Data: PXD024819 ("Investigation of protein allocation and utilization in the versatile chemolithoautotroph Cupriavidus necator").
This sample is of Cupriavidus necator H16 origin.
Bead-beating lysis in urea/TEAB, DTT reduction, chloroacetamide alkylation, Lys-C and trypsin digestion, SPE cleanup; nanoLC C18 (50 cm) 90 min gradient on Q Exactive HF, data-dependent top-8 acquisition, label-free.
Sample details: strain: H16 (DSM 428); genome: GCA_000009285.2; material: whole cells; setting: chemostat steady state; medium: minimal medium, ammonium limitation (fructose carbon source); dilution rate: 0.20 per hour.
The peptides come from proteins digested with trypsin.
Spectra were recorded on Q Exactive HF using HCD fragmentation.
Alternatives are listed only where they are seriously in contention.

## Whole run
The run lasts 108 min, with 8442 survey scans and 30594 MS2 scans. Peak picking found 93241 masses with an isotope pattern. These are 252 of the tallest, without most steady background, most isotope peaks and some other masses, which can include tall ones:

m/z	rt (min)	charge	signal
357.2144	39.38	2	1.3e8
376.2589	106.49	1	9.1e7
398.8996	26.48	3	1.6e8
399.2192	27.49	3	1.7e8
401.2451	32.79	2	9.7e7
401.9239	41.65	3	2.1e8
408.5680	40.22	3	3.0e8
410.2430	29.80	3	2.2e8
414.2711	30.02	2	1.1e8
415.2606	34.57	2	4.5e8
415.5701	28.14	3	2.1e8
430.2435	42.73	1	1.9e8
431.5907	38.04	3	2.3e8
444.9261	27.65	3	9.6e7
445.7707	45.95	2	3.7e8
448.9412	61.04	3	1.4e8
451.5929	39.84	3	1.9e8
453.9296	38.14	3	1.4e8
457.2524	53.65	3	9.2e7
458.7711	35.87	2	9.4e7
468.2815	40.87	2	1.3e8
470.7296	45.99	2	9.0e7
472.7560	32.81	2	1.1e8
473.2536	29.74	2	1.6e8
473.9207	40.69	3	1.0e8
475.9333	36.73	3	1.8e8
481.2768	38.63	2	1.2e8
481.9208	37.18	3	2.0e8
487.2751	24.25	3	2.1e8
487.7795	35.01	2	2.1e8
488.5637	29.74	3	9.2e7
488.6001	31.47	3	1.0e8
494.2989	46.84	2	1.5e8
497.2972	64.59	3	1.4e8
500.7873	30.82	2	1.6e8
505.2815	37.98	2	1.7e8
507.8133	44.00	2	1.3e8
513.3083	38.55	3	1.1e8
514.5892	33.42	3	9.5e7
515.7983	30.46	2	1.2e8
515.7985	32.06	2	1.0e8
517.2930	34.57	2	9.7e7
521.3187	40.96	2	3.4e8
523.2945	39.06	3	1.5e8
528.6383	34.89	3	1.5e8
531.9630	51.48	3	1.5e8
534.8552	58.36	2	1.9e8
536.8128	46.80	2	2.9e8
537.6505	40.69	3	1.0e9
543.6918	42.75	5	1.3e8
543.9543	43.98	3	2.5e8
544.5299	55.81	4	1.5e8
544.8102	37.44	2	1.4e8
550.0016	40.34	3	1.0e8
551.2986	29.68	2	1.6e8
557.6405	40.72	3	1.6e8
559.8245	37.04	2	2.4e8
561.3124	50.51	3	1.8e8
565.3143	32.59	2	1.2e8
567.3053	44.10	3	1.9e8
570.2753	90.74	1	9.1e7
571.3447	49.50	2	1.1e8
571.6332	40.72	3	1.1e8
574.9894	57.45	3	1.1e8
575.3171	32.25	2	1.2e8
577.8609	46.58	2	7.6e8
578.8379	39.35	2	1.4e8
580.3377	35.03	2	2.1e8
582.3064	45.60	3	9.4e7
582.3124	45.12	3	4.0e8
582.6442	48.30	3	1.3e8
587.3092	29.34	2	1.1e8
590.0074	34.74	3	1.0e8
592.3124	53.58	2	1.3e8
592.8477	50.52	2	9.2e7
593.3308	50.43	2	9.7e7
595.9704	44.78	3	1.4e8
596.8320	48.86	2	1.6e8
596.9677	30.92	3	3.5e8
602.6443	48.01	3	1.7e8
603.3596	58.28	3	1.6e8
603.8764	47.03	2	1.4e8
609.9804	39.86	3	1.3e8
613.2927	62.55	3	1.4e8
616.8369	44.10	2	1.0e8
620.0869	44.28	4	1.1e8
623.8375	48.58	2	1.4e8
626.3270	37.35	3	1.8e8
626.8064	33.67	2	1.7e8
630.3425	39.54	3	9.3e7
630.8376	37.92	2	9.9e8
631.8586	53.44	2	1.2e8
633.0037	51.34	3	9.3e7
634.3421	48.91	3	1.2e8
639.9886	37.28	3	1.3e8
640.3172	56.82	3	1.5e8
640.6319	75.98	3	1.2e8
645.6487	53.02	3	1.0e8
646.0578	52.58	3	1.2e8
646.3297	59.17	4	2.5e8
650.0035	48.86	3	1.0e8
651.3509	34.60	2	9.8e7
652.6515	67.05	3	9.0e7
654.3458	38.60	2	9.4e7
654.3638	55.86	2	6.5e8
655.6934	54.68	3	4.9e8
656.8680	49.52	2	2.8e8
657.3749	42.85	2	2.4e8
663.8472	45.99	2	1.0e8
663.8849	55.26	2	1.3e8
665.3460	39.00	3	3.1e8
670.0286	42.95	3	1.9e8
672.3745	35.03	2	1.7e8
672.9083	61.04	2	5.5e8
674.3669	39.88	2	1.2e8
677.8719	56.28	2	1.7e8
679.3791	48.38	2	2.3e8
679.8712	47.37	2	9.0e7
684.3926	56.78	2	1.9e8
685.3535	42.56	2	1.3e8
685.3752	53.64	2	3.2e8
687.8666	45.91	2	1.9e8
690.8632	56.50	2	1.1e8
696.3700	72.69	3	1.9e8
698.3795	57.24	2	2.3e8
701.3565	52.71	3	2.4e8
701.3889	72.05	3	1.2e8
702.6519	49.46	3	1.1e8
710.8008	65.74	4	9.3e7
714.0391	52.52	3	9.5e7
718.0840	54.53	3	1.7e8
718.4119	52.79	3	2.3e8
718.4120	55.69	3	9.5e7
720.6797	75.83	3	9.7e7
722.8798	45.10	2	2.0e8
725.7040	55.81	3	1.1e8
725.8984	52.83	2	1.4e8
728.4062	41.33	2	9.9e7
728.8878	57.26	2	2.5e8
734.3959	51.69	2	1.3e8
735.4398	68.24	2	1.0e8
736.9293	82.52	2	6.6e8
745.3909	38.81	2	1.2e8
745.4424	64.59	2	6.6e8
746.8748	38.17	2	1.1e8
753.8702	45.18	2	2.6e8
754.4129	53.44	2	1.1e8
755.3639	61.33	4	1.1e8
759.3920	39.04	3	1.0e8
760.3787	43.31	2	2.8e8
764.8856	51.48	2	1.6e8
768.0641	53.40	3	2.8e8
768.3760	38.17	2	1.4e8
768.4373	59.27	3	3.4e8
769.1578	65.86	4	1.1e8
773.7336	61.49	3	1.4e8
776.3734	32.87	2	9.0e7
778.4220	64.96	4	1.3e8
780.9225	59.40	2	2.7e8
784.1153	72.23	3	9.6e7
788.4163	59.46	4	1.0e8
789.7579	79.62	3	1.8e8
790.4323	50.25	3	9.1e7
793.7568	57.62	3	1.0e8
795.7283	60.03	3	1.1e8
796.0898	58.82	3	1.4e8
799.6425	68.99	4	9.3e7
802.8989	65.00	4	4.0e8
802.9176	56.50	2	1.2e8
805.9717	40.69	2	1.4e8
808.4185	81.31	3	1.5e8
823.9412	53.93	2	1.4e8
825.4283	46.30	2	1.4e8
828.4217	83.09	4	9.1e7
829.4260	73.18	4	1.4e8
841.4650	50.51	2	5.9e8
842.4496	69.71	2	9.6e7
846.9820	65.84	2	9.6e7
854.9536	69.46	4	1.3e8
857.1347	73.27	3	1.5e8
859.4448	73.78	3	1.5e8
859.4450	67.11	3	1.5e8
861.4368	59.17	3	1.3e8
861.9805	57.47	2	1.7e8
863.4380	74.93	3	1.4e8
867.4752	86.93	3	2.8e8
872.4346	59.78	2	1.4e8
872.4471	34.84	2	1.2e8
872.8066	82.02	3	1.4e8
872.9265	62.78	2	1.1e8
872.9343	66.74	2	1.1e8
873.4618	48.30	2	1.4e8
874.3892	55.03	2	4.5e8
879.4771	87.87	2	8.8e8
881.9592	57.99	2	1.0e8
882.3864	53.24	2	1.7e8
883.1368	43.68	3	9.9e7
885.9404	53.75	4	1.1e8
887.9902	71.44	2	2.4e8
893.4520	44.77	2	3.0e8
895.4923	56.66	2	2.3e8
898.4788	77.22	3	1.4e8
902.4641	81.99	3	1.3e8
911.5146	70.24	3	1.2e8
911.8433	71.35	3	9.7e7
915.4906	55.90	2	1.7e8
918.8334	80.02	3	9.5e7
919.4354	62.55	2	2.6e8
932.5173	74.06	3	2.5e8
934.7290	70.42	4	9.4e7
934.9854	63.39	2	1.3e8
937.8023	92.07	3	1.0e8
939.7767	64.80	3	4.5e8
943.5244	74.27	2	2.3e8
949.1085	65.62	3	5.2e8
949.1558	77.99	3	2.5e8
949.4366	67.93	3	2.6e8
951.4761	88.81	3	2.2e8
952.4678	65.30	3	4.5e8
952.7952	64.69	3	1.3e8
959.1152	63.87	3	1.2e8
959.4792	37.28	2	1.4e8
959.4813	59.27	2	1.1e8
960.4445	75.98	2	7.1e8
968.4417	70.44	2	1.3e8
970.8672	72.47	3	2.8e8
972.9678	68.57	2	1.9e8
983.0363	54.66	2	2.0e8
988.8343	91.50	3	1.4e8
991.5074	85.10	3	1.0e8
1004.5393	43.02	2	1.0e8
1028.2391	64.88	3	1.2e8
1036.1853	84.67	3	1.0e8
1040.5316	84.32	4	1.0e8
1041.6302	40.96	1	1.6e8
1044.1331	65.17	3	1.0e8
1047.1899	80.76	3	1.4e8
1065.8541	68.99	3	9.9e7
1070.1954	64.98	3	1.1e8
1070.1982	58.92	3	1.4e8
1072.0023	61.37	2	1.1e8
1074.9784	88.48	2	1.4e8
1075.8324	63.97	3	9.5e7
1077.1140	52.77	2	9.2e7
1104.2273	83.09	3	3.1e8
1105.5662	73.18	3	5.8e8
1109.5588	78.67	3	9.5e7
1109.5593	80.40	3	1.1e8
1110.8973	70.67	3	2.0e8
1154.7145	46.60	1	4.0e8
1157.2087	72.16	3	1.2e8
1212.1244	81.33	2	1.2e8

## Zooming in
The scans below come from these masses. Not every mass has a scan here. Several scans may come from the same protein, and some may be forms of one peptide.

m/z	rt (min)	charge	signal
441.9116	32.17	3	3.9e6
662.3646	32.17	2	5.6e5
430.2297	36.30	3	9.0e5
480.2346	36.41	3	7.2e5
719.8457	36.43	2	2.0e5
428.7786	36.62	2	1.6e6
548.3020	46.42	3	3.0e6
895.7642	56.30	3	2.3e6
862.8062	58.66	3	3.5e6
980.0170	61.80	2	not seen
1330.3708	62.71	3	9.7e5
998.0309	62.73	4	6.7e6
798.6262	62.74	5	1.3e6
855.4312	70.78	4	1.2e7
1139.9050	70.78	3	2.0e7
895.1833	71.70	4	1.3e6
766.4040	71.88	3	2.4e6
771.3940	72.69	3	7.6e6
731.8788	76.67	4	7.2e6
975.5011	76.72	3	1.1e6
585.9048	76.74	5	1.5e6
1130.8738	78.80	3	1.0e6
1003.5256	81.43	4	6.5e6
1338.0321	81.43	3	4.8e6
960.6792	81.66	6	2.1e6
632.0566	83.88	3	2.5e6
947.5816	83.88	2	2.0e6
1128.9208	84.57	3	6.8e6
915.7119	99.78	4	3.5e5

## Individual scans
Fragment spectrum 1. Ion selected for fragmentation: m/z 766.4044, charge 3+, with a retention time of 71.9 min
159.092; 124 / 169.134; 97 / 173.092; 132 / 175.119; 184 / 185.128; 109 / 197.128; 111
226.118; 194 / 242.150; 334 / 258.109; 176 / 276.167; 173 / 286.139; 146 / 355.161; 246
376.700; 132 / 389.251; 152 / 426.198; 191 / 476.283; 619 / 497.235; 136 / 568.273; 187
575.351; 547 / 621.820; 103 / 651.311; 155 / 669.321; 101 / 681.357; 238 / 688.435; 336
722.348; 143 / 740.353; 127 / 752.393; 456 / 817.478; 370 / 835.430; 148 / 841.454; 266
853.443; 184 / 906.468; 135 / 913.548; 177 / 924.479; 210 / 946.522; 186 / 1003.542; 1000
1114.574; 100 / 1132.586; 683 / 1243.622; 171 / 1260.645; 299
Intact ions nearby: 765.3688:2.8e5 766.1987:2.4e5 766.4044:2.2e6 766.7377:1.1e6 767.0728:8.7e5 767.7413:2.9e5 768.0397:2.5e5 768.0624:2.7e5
Peak annotations:
- 175.119: y1
- 276.167: y2
- 389.251: y3
- 476.283: y4
- 575.351: y5
- 688.435: y6
- 817.478: y7
- 946.522: y8
- 1003.542: y9
- 1132.586: y10
- 1260.645: y11
- 173.092: b2
- 669.321: b7
- 740.353: b8
- 853.443: b9
- 924.479: b10
- 1114.574: y10-H2O
- 1243.622: y11-NH3
- 621.820: y11-H2O(2+)
- 841.454: y16-H2O(2+)
- 651.311: b7-H2O
- 722.348: b8-H2O
- 835.430: b9-H2O
- 906.468: b10-H2O
- 242.150: a3
- 185.128: int. AL
- 226.118: int. PQ
- 258.109: int. QE
- 355.161: int. PQE
- 426.198: int. PQEA
- 497.235: int. PQEAA
- 568.273: int. PQEAAA
Putative peptide: ATPQEAAALALQEGEEIVSLTR
Confidence in the match: high

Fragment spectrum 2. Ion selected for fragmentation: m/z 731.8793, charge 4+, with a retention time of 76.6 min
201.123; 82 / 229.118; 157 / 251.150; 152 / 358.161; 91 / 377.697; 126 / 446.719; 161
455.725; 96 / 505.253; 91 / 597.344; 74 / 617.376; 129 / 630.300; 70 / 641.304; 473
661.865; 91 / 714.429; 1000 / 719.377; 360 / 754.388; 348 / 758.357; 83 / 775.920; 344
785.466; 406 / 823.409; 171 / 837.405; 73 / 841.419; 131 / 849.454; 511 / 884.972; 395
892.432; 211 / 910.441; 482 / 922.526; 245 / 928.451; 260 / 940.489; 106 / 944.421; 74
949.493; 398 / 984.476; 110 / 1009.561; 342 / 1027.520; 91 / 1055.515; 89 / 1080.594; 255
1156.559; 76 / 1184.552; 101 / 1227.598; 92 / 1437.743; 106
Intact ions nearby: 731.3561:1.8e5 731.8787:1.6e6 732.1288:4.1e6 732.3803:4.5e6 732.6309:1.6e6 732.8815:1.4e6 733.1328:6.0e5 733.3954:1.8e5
Peak annotations:
- 617.376: y5
- 714.429: y6
- 785.466: y7
- 922.526: y8
- 1009.561: y9
- 1080.594: y10
- 597.344: y11(2+)
- 661.865: y12(2+)
- 1437.743: y13
- 719.377: y13(2+)
- 775.920: y14(2+)
- 849.454: y15(2+)
- 884.972: y16(2+)
- 949.493: y17(2+)
- 251.150: b2
- 641.304: b6
- 754.388: b7
- 377.697: b7(2+)
- 841.419: b8
- 928.451: b9
- 1027.520: b10
- 1156.559: b11
- 1227.598: b12
- 940.489: y17-H2O(2+)
- 823.409: b8-H2O
- 910.441: b9-H2O
- 455.725: b9-H2O(2+)
- 505.253: b10-H2O(2+)
- 201.123: int. IS
- 229.118: int. DI
- 358.161: int. LDE
Putative peptide: LHGFADISSVEAFLDELASHAPPFVVR
Confidence in the match: high

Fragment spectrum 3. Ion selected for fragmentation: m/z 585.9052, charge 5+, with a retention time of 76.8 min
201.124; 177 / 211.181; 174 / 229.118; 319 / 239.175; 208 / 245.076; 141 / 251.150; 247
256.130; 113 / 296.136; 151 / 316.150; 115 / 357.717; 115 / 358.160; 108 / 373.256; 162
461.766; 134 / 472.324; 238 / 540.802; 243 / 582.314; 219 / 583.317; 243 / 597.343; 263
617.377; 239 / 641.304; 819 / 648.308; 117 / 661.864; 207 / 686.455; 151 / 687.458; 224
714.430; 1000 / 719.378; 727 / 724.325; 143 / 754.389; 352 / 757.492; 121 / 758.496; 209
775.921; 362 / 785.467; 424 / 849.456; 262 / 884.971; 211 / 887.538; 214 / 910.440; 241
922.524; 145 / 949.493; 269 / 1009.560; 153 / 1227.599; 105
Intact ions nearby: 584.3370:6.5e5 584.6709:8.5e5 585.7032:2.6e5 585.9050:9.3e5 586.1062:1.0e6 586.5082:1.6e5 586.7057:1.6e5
Peak annotations:
- 373.256: y3
- 617.377: y5
- 714.430: y6
- 357.717: y6(2+)
- 785.467: y7
- 922.524: y8
- 461.766: y8(2+)
- 1009.560: y9
- 540.802: y10(2+)
- 597.343: y11(2+)
- 661.864: y12(2+)
- 719.378: y13(2+)
- 775.921: y14(2+)
- 849.456: y15(2+)
- 884.971: y16(2+)
- 949.493: y17(2+)
- 251.150: b2
- 641.304: b6
- 754.389: b7
- 1227.599: b12
- 910.440: b9-H2O
- 201.124: int. IS
- 229.118: int. DI
- 245.076: int. DE
- 296.136: int. ASH
- 316.150: int. DIS
- 358.160: int. LDE
Putative peptide: LHGFADISSVEAFLDELASHAPPFVVR selected as M+1
Confidence in the match: high

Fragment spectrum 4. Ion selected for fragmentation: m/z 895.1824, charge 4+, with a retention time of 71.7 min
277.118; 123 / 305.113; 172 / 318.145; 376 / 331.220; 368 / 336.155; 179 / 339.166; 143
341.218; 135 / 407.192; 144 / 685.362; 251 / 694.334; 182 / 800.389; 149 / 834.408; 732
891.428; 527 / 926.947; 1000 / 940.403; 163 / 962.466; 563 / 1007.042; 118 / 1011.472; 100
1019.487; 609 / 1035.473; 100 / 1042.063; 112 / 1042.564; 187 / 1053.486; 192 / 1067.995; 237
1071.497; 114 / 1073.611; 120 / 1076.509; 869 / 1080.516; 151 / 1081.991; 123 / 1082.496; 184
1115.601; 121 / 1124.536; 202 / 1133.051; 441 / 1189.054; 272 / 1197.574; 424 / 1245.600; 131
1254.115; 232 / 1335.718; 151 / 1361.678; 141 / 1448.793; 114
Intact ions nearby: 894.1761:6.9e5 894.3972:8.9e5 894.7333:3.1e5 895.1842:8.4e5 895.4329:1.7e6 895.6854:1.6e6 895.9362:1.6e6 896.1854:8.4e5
Peak annotations:
- 331.220: y2
- 834.408: y13(2+)
- 891.428: y14(2+)
- 926.947: y15(2+)
- 962.466: y16(2+)
- 1019.487: y17(2+)
- 1076.509: y18(2+)
- 1133.051: y19(2+)
- 1197.574: y20(2+)
- 1254.115: y21(2+)
- 336.155: b3
- 407.192: b4
- 1071.497: b10
- 1067.995: y18-NH3(2+)
- 1124.536: y19-NH3(2+)
- 1189.054: y20-NH3(2+)
- 1245.600: y21-NH3(2+)
- 318.145: b3-H2O
- 940.403: b9-H2O
- 1053.486: b10-H2O
Putative peptide: ATYATSDFTLLELNNAANPAFNLFWAGW(diox)DRR
Confidence in the match: very low
Next best: ATYATSDFTLLELNNAANPAFNLFW(diox)AGWDRR - very low
The peaks do not settle the modification site.

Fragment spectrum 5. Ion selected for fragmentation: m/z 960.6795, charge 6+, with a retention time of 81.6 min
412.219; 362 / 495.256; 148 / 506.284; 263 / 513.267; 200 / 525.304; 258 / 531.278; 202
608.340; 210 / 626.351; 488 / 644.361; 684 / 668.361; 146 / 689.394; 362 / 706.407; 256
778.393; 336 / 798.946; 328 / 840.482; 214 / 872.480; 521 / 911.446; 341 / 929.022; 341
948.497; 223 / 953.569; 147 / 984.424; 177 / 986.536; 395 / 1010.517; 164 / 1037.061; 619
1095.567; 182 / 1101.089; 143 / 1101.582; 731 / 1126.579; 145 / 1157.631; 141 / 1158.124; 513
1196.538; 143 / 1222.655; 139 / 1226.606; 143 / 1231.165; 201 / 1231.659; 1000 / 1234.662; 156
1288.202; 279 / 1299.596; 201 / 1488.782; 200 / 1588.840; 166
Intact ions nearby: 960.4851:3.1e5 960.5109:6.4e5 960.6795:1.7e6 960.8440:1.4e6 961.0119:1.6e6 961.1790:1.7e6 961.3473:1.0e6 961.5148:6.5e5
Peak annotations: no assignments
Putative peptide: none found

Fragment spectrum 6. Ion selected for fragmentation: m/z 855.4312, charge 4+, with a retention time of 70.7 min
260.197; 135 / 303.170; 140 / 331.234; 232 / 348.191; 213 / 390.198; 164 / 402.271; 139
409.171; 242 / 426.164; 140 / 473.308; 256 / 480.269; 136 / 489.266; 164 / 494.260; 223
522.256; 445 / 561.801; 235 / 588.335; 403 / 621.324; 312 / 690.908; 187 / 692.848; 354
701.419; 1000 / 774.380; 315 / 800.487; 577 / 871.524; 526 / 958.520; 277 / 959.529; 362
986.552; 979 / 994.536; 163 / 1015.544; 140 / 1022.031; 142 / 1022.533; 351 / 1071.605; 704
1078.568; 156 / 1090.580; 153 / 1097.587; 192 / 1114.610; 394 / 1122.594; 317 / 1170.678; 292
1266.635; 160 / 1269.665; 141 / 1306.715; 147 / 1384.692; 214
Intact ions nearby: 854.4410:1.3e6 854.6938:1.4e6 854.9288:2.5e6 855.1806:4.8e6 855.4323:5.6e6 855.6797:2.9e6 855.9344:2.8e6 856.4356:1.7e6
Peak annotations:
- 260.197: y2
- 331.234: y3
- 402.271: y4
- 473.308: y5
- 588.335: y6
- 701.419: y7
- 800.487: y8
- 871.524: y9
- 986.552: y10
- 1114.610: y11
- 348.191: b3
- 994.536: b9
- 1306.715: b12
- 1097.587: y11-NH3
- 426.164: int. YFD
Putative peptide: AIYPEVIAHLAQYFDVDDNQQDAVLDAAALK selected as M+2
Confidence in the match: fairly high

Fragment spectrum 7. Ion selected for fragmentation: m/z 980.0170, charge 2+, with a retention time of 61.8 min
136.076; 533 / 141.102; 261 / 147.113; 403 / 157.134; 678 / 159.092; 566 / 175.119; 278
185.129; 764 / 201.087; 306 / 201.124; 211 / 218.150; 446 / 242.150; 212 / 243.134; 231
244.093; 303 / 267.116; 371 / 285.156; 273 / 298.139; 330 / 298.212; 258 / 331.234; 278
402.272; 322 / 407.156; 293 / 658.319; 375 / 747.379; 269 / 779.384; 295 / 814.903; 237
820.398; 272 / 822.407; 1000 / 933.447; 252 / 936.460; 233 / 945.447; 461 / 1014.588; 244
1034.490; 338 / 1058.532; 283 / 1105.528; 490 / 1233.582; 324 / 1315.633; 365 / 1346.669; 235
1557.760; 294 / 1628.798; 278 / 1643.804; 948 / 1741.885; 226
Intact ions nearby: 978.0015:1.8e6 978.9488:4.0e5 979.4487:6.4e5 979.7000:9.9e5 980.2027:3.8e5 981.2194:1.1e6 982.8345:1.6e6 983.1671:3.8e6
Peak annotations:
- 147.113: y1
- 218.150: y2
- 331.234: y3
- 402.272: y4
- 1014.588: y10
- 945.447: b8
- 1058.532: b9
- 1315.633: b12
- 658.319: b12(2+)
- 1557.760: b14
- 779.384: b14(2+)
- 1628.798: b15
- 814.903: b15(2+)
- 1741.885: b16
- 201.124: y2-NH3
- 242.150: int. LGA
Putative peptide: REMTALQDLGAELEALAK
Confidence in the match: fairly high

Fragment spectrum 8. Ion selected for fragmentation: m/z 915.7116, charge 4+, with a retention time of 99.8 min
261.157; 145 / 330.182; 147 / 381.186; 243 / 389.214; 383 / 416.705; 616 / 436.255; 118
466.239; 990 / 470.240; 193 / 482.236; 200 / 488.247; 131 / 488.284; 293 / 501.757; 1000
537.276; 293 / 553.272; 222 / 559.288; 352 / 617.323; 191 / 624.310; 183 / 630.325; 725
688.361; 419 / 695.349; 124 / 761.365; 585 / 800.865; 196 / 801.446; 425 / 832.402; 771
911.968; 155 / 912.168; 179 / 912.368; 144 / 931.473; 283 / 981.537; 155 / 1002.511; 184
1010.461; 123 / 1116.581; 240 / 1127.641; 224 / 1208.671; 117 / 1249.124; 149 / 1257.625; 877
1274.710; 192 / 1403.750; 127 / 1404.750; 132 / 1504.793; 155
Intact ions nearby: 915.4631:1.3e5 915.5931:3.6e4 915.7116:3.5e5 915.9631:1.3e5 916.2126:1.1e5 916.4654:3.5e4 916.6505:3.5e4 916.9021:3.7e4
Peak annotations: no assignments
Putative peptide: no reliable match

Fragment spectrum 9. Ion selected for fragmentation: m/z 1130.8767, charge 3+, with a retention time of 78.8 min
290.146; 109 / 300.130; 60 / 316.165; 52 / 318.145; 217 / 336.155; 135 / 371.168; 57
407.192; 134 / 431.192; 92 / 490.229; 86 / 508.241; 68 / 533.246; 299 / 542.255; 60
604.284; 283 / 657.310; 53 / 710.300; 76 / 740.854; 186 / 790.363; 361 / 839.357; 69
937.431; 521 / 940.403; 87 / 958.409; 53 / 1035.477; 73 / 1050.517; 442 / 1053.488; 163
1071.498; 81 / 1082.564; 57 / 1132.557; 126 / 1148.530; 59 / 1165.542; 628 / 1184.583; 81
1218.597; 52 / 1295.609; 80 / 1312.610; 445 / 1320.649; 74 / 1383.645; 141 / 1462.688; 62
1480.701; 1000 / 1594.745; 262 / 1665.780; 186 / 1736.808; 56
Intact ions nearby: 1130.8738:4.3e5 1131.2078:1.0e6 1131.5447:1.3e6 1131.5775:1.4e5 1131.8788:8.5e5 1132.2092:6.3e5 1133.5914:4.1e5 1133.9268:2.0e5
Peak annotations:
- 290.146: y2
- 533.246: y4
- 604.284: y5
- 790.363: y6
- 937.431: y7
- 1050.517: y8
- 1165.542: y9
- 1312.610: y10
- 1383.645: y11
- 1480.701: y12
- 740.854: y12(2+)
- 1594.745: y13
- 1665.780: y14
- 1736.808: y15
- 336.155: b3
- 407.192: b4
- 508.241: b5
- 710.300: b7
- 958.409: b9
- 1071.498: b10
- 1184.583: b11
- 1462.688: y12-H2O
- 318.145: b3-H2O
- 490.229: b5-H2O
- 839.357: b8-H2O
- 940.403: b9-H2O
- 1053.488: b10-H2O
- 1295.609: b12-H2O
- 300.130: int. NNA
- 316.165: int. PAF
- 371.168: int. NNAA
- 431.192: int. PAFN(deam)
Putative peptide: ATYATSDFTLLELNNAANPAFN(deam)LFWAGWDR
Confidence in the match: high

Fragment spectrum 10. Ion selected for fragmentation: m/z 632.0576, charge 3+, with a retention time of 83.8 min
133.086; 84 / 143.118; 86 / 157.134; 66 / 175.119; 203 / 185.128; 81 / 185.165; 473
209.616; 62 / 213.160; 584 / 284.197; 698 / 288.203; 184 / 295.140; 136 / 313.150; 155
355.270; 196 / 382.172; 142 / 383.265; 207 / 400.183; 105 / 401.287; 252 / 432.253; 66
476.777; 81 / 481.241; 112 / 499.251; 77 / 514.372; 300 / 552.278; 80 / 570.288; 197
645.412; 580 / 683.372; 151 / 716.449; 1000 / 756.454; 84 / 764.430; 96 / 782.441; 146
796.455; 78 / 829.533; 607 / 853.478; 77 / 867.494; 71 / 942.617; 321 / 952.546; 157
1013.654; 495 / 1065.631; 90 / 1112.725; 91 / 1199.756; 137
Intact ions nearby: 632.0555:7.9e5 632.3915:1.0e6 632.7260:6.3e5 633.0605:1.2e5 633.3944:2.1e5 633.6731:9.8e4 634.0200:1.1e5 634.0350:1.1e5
Peak annotations:
- 175.119: y1
- 288.203: y2
- 401.287: y3
- 514.372: y4
- 645.412: y5
- 716.449: y6
- 829.533: y7
- 942.617: y8
- 1013.654: y9
- 1112.725: y10
- 1199.756: y11
- 756.454: y14(2+)
- 213.160: b2
- 284.197: b3
- 383.265: b4
- 782.441: b8
- 952.546: b10
- 1065.631: b11
- 764.430: b8-H2O
- 185.165: a2
- 355.270: a4
- 157.134: int. LA-CO
- 185.128: int. LA
- 295.140: int. PSQ-H2O
- 313.150: int. PSQ
- 400.183: int. PSQS
- 499.251: int. PSQSV
- 570.288: int. PSQSVA
Putative peptide: VLAVPSQSVALLAMLLLR
Confidence in the match: high

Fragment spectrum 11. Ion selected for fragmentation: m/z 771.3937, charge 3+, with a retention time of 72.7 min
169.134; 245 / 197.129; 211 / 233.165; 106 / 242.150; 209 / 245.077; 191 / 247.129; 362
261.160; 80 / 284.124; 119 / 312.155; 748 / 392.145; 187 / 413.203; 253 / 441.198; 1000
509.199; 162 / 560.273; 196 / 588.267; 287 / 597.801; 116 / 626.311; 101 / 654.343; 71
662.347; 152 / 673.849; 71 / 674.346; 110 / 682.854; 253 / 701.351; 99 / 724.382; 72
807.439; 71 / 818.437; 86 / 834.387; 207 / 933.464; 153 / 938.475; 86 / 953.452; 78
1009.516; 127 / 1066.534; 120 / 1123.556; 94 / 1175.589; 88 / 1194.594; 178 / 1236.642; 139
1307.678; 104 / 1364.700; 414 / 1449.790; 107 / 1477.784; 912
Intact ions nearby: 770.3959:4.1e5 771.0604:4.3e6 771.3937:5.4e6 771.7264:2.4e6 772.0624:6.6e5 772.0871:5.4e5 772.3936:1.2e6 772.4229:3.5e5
Peak annotations:
- 247.129: y2
- 834.387: y7
- 242.150: b2
- 807.439: b7
- 938.475: b8
- 1009.516: b9
- 1066.534: b10
- 1194.594: b11
- 597.801: b11(2+)
- 1307.678: b12
- 654.343: b12(2+)
- 1364.700: b13
- 682.854: b13(2+)
- 1477.784: b14
- 312.155: b3-NH3
- 673.849: b13-H2O(2+)
- 674.346: b13-NH3(2+)
- 1449.790: a14
- 169.134: int. PV-CO
- 197.129: int. PV
- 233.165: int. FL-CO
- 245.077: int. DE
- 261.160: int. FL
- 392.145: int. DEF
- 441.198: int. PVDE
- 588.267: int. PVDEF
- 701.351: int. PVDEFL
Putative peptide: LQSLVEHMAGQLGIPVDEFLD selected as M+1
Confidence in the match: high

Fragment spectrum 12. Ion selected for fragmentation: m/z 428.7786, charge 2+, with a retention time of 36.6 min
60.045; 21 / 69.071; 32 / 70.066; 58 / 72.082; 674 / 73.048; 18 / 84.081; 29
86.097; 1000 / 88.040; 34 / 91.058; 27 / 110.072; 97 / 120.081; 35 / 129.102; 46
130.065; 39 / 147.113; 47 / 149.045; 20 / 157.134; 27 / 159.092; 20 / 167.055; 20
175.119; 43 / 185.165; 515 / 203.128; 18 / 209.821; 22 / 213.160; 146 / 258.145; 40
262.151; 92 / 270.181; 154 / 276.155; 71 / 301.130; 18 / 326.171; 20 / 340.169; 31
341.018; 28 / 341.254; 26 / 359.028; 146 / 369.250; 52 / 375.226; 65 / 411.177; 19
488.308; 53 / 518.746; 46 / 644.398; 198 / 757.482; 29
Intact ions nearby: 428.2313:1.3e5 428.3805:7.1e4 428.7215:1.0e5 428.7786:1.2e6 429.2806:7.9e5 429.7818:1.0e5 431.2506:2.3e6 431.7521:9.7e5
Peak annotations:
- 147.113: y1
- 276.155: y2
- 375.226: y3
- 488.308: y4
- 644.398: y6
- 757.482: y7
- 213.160: b2
- 270.181: b3
- 369.250: b4
- 129.102: y1-H2O
- 258.145: y2-H2O
- 185.165: a2
- 341.254: a4
- 72.082: immonium V
- 84.081: immonium K-NH3
- 86.097: immonium L/I
Putative peptide: VLGVLVEK
Confidence in the match: high

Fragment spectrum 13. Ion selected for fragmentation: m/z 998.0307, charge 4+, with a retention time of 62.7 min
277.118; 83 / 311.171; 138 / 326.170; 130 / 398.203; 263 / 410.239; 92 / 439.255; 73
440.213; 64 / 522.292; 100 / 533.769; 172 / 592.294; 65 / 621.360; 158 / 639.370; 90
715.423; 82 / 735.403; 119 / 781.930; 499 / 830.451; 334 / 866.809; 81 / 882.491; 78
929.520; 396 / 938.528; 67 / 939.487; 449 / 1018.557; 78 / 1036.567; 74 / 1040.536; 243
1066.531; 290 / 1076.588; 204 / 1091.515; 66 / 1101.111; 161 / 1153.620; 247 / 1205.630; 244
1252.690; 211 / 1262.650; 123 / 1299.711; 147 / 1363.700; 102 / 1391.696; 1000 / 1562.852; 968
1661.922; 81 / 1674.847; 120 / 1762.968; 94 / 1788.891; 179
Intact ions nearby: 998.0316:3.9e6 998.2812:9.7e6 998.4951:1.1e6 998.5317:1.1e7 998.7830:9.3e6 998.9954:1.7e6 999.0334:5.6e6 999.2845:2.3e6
Peak annotations:
- 592.294: y6
- 939.487: y9
- 1040.536: y10
- 1153.620: y11
- 1252.690: y12
- 1562.852: y15
- 781.930: y15(2+)
- 1661.922: y16
- 1762.968: y17
- 938.528: y18(2+)
- 1101.111: y21(2+)
- 1299.711: y25(2+)
- 866.809: y25(3+)
- 715.423: b7
- 830.451: b8
- 929.520: b9
- 1076.588: b10
- 1205.630: b11
- 1262.650: b12
- 1391.696: b13
- 1674.847: b16
- 1788.891: b17
- 1363.700: a13
- 277.118: int. FE
- 311.171: int. VNP
- 326.170: int. PDL
- 398.203: int. PSVN
- 410.239: int. VPNV
- 439.255: int. PDLL
- 440.213: int. NPDL
- 639.370: int. PDLLTV
Putative peptide: RIFGAGLDVFEGEPSVNPDLLTVPNVVLTPHIASASEK
Confidence in the match: fairly high

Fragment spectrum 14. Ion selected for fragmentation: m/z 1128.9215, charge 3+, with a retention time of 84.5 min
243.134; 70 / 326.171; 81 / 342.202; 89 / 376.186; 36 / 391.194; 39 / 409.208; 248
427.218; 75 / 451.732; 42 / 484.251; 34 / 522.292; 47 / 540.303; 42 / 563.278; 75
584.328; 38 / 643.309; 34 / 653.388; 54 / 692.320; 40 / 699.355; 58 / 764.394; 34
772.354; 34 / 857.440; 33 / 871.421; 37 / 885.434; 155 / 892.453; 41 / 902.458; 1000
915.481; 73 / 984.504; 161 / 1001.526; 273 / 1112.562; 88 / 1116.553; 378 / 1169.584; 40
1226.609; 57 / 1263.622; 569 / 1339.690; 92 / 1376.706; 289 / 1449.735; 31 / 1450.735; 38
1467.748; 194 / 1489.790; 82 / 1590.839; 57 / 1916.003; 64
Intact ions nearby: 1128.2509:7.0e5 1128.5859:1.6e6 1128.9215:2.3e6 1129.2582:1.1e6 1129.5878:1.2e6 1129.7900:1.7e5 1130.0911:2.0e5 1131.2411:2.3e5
Peak annotations:
- 391.194: y3
- 563.278: y5
- 692.320: y6
- 902.458: y8
- 451.732: y8(2+)
- 1001.526: y9
- 1116.553: y10
- 1263.622: y11
- 1376.706: y12
- 1489.790: y13
- 1590.839: y14
- 1916.003: y17
- 243.134: b2
- 342.202: b3
- 584.328: b5
- 699.355: b6
- 885.434: b7
- 984.504: b8
- 1112.562: b9
- 1169.584: b10
- 1226.609: b11
- 1339.690: b12
- 1467.748: b13
- 1449.735: b13-H2O
- 857.440: a7
- 326.171: int. PDL
- 376.186: int. LFD
- 427.218: int. PDLT
- 540.303: int. PDLTL
- 653.388: int. PDLTLL
- 1450.735: b13-H2O 13C
Putative peptide: LEVLEDWVQGGLQPDLTLLFDVPLETASER selected as M+2
Confidence in the match: high

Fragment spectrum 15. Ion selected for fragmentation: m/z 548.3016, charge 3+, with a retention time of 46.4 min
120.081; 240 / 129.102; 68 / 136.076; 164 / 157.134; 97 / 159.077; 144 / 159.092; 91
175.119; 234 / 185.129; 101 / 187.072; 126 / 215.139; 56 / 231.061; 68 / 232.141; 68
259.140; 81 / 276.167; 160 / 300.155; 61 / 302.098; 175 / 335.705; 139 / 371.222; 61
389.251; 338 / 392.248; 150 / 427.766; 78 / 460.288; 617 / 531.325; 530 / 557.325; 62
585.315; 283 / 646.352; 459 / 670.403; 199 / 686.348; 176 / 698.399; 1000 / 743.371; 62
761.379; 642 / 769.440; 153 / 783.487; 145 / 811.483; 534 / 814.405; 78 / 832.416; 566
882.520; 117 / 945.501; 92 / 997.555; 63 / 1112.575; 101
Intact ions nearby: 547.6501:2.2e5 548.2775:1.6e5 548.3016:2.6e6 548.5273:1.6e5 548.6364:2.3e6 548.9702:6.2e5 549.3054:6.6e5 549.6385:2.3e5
Peak annotations:
- 175.119: y1
- 276.167: y2
- 389.251: y3
- 460.288: y4
- 531.325: y5
- 646.352: y6
- 761.379: y7
- 832.416: y8
- 945.501: y9
- 585.315: b4
- 698.399: b5
- 811.483: b6
- 882.520: b7
- 997.555: b8
- 1112.575: b9
- 259.140: y2-NH3
- 743.371: y7-H2O
- 814.405: y8-H2O
- 670.403: a5
- 783.487: a6
- 157.134: int. LA-CO
- 159.077: int. AD-CO
- 185.129: int. LA
- 187.072: int. AD
- 215.139: int. LT
- 231.061: int. DD
- 300.155: int. LAD
- 302.098: int. ADD
- 159.092: immonium W
Putative peptide: WRELLLADDAALTR
Confidence in the match: high

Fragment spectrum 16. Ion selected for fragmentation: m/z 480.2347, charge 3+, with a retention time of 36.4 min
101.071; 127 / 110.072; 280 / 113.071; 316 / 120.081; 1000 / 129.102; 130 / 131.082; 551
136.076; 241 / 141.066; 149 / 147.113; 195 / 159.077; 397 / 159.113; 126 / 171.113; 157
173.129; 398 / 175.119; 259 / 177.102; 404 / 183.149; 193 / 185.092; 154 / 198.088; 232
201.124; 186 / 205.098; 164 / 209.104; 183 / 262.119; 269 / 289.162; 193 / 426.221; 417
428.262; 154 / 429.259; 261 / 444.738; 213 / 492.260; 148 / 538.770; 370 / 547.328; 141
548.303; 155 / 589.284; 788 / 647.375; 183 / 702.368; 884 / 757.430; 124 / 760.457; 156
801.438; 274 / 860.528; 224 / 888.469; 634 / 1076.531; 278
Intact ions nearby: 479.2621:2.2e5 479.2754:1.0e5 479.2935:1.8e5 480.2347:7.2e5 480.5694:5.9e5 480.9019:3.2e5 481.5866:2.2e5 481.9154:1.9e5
Peak annotations:
- 175.119: y1
- 289.162: y2
- 426.221: y3
- 589.284: y4
- 702.368: y5
- 801.438: y6
- 888.469: y7
- 444.738: y7(2+)
- 1076.531: y9
- 538.770: y9(2+)
- 159.077: b2
- 141.066: b2-H2O
- 198.088: b3-H2O
- 131.082: a2
- 177.102: int. GF-CO
- 205.098: int. GF
- 262.119: int. GFG
- 110.072: immonium H
- 120.081: immonium F
- 136.076: immonium Y
Putative peptide: ASGFGMSVLYHNR
Confidence in the match: high

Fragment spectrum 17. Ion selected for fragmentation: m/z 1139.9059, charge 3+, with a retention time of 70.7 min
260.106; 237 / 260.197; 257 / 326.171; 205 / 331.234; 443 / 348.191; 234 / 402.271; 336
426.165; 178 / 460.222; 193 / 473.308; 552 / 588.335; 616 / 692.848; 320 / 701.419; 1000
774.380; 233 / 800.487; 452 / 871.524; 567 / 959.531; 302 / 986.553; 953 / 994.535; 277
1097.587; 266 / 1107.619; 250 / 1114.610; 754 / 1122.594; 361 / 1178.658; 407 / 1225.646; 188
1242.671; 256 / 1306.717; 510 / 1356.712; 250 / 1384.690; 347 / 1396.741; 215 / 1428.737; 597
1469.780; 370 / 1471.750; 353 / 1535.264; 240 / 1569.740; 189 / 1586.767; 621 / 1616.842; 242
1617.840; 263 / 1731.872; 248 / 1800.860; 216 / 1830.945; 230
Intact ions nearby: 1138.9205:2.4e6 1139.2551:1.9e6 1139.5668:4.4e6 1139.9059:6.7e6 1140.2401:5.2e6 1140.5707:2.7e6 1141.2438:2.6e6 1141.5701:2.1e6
Peak annotations:
- 260.197: y2
- 331.234: y3
- 402.271: y4
- 473.308: y5
- 588.335: y6
- 701.419: y7
- 800.487: y8
- 871.524: y9
- 986.553: y10
- 1114.610: y11
- 1242.671: y12
- 1356.712: y13
- 1471.750: y14
- 1586.767: y15
- 1800.860: y17
- 1535.264: y28(2+)
- 348.191: b3
- 994.535: b9
- 1107.619: b10
- 1178.658: b11
- 1306.717: b12
- 1469.780: b13
- 1616.842: b14
- 1731.872: b15
- 1830.945: b16
- 1097.587: y11-NH3
- 1225.646: y12-NH3
- 1569.740: y15-NH3
- 326.171: int. PEV
- 426.165: int. YFD
- 1617.840: b14 13C
Putative peptide: AIYPEVIAHLAQYFDVDDNQQDAVLDAAALK selected as M+1
Confidence in the match: high

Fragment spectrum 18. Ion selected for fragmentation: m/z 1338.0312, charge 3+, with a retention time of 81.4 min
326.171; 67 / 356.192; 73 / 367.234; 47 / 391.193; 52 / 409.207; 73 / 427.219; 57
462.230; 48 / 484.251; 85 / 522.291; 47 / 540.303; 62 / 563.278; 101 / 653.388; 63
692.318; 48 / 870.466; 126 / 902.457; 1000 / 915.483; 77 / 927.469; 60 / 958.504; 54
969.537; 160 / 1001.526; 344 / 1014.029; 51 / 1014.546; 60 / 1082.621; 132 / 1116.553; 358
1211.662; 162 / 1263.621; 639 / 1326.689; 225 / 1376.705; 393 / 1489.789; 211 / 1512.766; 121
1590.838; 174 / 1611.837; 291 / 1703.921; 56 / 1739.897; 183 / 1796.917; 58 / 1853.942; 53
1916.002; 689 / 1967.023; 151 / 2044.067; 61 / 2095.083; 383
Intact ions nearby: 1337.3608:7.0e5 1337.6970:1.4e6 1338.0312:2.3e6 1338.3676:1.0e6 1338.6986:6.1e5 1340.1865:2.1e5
Peak annotations:
- 391.193: y3
- 462.230: y4
- 563.278: y5
- 692.318: y6
- 902.457: y8
- 1001.526: y9
- 1116.553: y10
- 1263.621: y11
- 1376.705: y12
- 1489.789: y13
- 1590.838: y14
- 1703.921: y15
- 1916.002: y17
- 958.504: y17(2+)
- 2044.067: y18
- 870.466: b8
- 969.537: b9
- 1082.621: b10
- 1211.662: b11
- 1326.689: b12
- 1512.766: b13
- 1611.837: b14
- 1739.897: b15
- 1796.917: b16
- 1853.942: b17
- 927.469: b17(2+)
- 1967.023: b18
- 2095.083: b19
- 1014.029: y18-NH3(2+)
- 326.171: int. PDL
- 356.192: int. QGGL
- 427.219: int. PDLT
- 540.303: int. PDLTL
- 653.388: int. PDLTLL
Putative peptide: GLATERLEVLEDWVQGGLQPDLTLLFDVPLETASER selected as M+2
Confidence in the match: high

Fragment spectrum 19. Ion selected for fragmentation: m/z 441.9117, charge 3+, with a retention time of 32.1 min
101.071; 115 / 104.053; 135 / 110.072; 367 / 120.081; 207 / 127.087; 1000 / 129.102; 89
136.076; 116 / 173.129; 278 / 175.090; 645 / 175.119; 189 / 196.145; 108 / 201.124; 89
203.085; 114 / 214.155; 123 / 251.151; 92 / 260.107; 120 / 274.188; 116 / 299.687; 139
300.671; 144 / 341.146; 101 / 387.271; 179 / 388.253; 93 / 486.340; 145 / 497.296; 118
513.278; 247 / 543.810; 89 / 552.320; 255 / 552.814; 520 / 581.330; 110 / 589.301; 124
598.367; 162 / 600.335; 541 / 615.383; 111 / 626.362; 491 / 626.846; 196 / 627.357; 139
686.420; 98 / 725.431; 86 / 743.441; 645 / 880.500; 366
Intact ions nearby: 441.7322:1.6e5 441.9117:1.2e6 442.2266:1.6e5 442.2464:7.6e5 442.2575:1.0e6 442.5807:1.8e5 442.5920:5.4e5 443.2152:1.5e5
Peak annotations:
- 175.119: y1
- 274.188: y2
- 387.271: y3
- 486.340: y4
- 615.383: y5
- 686.420: y6
- 743.441: y7
- 880.500: y8
- 497.296: y9(2+)
- 626.846: y11(2+)
- 203.085: b2
- 725.431: y7-H2O
- 552.320: y10-H2O(2+)
- 552.814: y10-NH3(2+)
- 175.090: a2
- 251.151: int. IH
- 260.107: int. MQ
- 101.071: immonium Q
- 104.053: immonium M
- 110.072: immonium H
Putative peptide: AMQIHGAEVLVR
Confidence in the match: high
Likely co-fragmented peptide: LRDQLVPDGALK (3+, m/z 442.26): y4 388.253, b4 513.278, y6 600.335, b5 626.362

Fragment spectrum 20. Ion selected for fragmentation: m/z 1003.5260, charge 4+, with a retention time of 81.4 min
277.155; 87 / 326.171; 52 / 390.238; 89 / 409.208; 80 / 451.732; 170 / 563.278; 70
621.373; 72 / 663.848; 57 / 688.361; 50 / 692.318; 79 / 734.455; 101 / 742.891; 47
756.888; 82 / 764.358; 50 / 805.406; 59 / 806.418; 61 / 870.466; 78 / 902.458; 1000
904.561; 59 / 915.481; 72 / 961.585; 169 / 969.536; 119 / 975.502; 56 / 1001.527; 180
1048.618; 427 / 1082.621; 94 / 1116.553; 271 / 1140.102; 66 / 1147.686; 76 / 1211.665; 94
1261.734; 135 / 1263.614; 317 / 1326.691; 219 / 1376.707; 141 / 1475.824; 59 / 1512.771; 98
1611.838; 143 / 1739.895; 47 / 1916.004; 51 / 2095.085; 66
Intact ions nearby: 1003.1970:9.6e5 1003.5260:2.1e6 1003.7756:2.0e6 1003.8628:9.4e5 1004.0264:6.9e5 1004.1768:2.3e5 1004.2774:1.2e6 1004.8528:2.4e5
Peak annotations:
- 563.278: y5
- 692.318: y6
- 805.406: y7
- 902.458: y8
- 451.732: y8(2+)
- 1001.527: y9
- 1116.553: y10
- 1263.614: y11
- 1376.707: y12
- 1916.004: y17
- 870.466: b8
- 969.536: b9
- 1082.621: b10
- 1211.665: b11
- 1326.691: b12
- 663.848: b12(2+)
- 1512.771: b13
- 756.888: b13(2+)
- 1611.838: b14
- 806.418: b14(2+)
- 1739.895: b15
- 2095.085: b19
- 975.502: b18-NH3(2+)
- 326.171: int. PDL
Putative peptide: GLATERLEVLEDWVQGGLQPDLTLLFDVPLETASER selected as M+1
Confidence in the match: fairly high

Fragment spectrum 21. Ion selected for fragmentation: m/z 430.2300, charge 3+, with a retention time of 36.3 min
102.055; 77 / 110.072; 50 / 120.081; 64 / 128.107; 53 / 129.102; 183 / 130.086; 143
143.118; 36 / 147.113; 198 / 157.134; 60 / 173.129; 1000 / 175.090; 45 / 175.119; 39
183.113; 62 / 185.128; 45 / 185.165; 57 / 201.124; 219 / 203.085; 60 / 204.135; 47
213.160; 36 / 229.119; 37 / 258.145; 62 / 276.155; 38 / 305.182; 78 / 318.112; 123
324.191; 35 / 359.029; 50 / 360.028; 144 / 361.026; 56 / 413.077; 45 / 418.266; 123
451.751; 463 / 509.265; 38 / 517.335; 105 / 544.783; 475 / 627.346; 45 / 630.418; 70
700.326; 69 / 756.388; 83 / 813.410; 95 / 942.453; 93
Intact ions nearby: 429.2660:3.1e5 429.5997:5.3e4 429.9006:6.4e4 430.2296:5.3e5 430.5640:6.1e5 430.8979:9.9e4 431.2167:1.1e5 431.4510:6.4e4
Peak annotations:
- 147.113: y1
- 276.155: y2
- 451.751: y7(2+)
- 509.265: y8(2+)
- 544.783: y9(2+)
- 201.124: b2
- 129.102: y1-H2O
- 130.086: y1-NH3
- 258.145: y2-H2O
- 183.113: b2-H2O
- 173.129: a2
- 157.134: int. IA-CO
- 185.128: int. IA
- 229.119: int. DI
- 102.055: immonium E
Putative peptide: SIADIRDELEK
Confidence in the match: high

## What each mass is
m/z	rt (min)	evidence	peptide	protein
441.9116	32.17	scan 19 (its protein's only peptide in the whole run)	AMQIHGAEVLVR	DUF1330 domain-containing protein (Q0KCE3) (rests on one peptide)
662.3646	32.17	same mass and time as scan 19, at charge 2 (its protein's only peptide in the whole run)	AMQIHGAEVLVR	DUF1330 domain-containing protein (Q0KCE3) (rests on one peptide)
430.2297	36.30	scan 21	SIADIRDELEK	tmk
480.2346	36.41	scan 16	ASGFGMSVLYHNR	D-glycerate dehydrogenase (Q0K8K2)
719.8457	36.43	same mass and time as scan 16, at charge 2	ASGFGMSVLYHNR	D-glycerate dehydrogenase (Q0K8K2)
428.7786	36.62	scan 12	VLGVLVEK	H16_B1091
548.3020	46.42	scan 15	WRELLLADDAALTR	darP
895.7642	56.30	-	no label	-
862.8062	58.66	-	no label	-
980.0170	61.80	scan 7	REMTALQDLGAELEALAK	darP
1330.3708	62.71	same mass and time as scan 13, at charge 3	RIFGAGLDVFEGEPSVNPDLLTVPNVVLTPHIASASEK	D-glycerate dehydrogenase (Q0K8K2)
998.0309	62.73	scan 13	RIFGAGLDVFEGEPSVNPDLLTVPNVVLTPHIASASEK	D-glycerate dehydrogenase (Q0K8K2)
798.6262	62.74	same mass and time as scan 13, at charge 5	RIFGAGLDVFEGEPSVNPDLLTVPNVVLTPHIASASEK	D-glycerate dehydrogenase (Q0K8K2)
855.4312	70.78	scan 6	AIYPEVIAHLAQYFDVDDNQQDAVLDAAALK selected as M+2	D-glycerate dehydrogenase (Q0K8K2)
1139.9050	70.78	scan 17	AIYPEVIAHLAQYFDVDDNQQDAVLDAAALK selected as M+1	D-glycerate dehydrogenase (Q0K8K2)
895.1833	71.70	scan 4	ATYATSDFTLLELNNAANPAFNLFWAGW(diox)DRR (only a guess)	Protease 1 (P15636) of Achromobacter lyticus, a contaminant, if the peptide is right
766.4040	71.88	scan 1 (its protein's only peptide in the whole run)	ATPQEAAALALQEGEEIVSLTR	GntR family transcriptional regulator (Q0KEW0) (rests on one peptide)
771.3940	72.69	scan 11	LQSLVEHMAGQLGIPVDEFLD selected as M+1	H16_B1091
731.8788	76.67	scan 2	LHGFADISSVEAFLDELASHAPPFVVR	H16_B1091
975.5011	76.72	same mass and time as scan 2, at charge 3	LHGFADISSVEAFLDELASHAPPFVVR	H16_B1091
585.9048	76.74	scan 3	LHGFADISSVEAFLDELASHAPPFVVR selected as M+1	H16_B1091
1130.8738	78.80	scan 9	ATYATSDFTLLELNNAANPAFN(deam)LFWAGWDR	Protease 1 (P15636) of Achromobacter lyticus, a contaminant
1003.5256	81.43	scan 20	GLATERLEVLEDWVQGGLQPDLTLLFDVPLETASER selected as M+1	tmk
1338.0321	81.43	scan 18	GLATERLEVLEDWVQGGLQPDLTLLFDVPLETASER selected as M+2	tmk
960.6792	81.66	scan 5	no label	-
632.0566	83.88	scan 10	VLAVPSQSVALLAMLLLR	H16_B1091
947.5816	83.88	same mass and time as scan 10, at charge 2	VLAVPSQSVALLAMLLLR	H16_B1091
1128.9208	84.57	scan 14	LEVLEDWVQGGLQPDLTLLFDVPLETASER selected as M+2	tmk
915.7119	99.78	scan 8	no label	-

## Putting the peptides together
- Scans 2, 3, 10, 11 and 12: 4 peptides of UPF0502 protein H16_B1091 (H16_B1091, Q0K292). These scans cover residues 31-38, 105-122, 137-163 and 223-243 of its 243 residues.
- Scans 6, 13, 16 and 17: 3 peptides of D-glycerate dehydrogenase (H16_A2586, Q0K8K2). These scans cover residues 10-40, 165-177 and 255-292 of its 331 residues.
- Scans 7 and 15: 2 peptides of Dual-action ribosomal maturation protein DarP (darP, Q0K886). These scans cover residues 37-54 and 128-141 of its 206 residues.
- Scans 14, 18, 20 and 21: 3 peptides of Thymidylate kinase (tmk, Q0KBC0). These scans cover residues 109-144 and 188-198 of its 203 residues.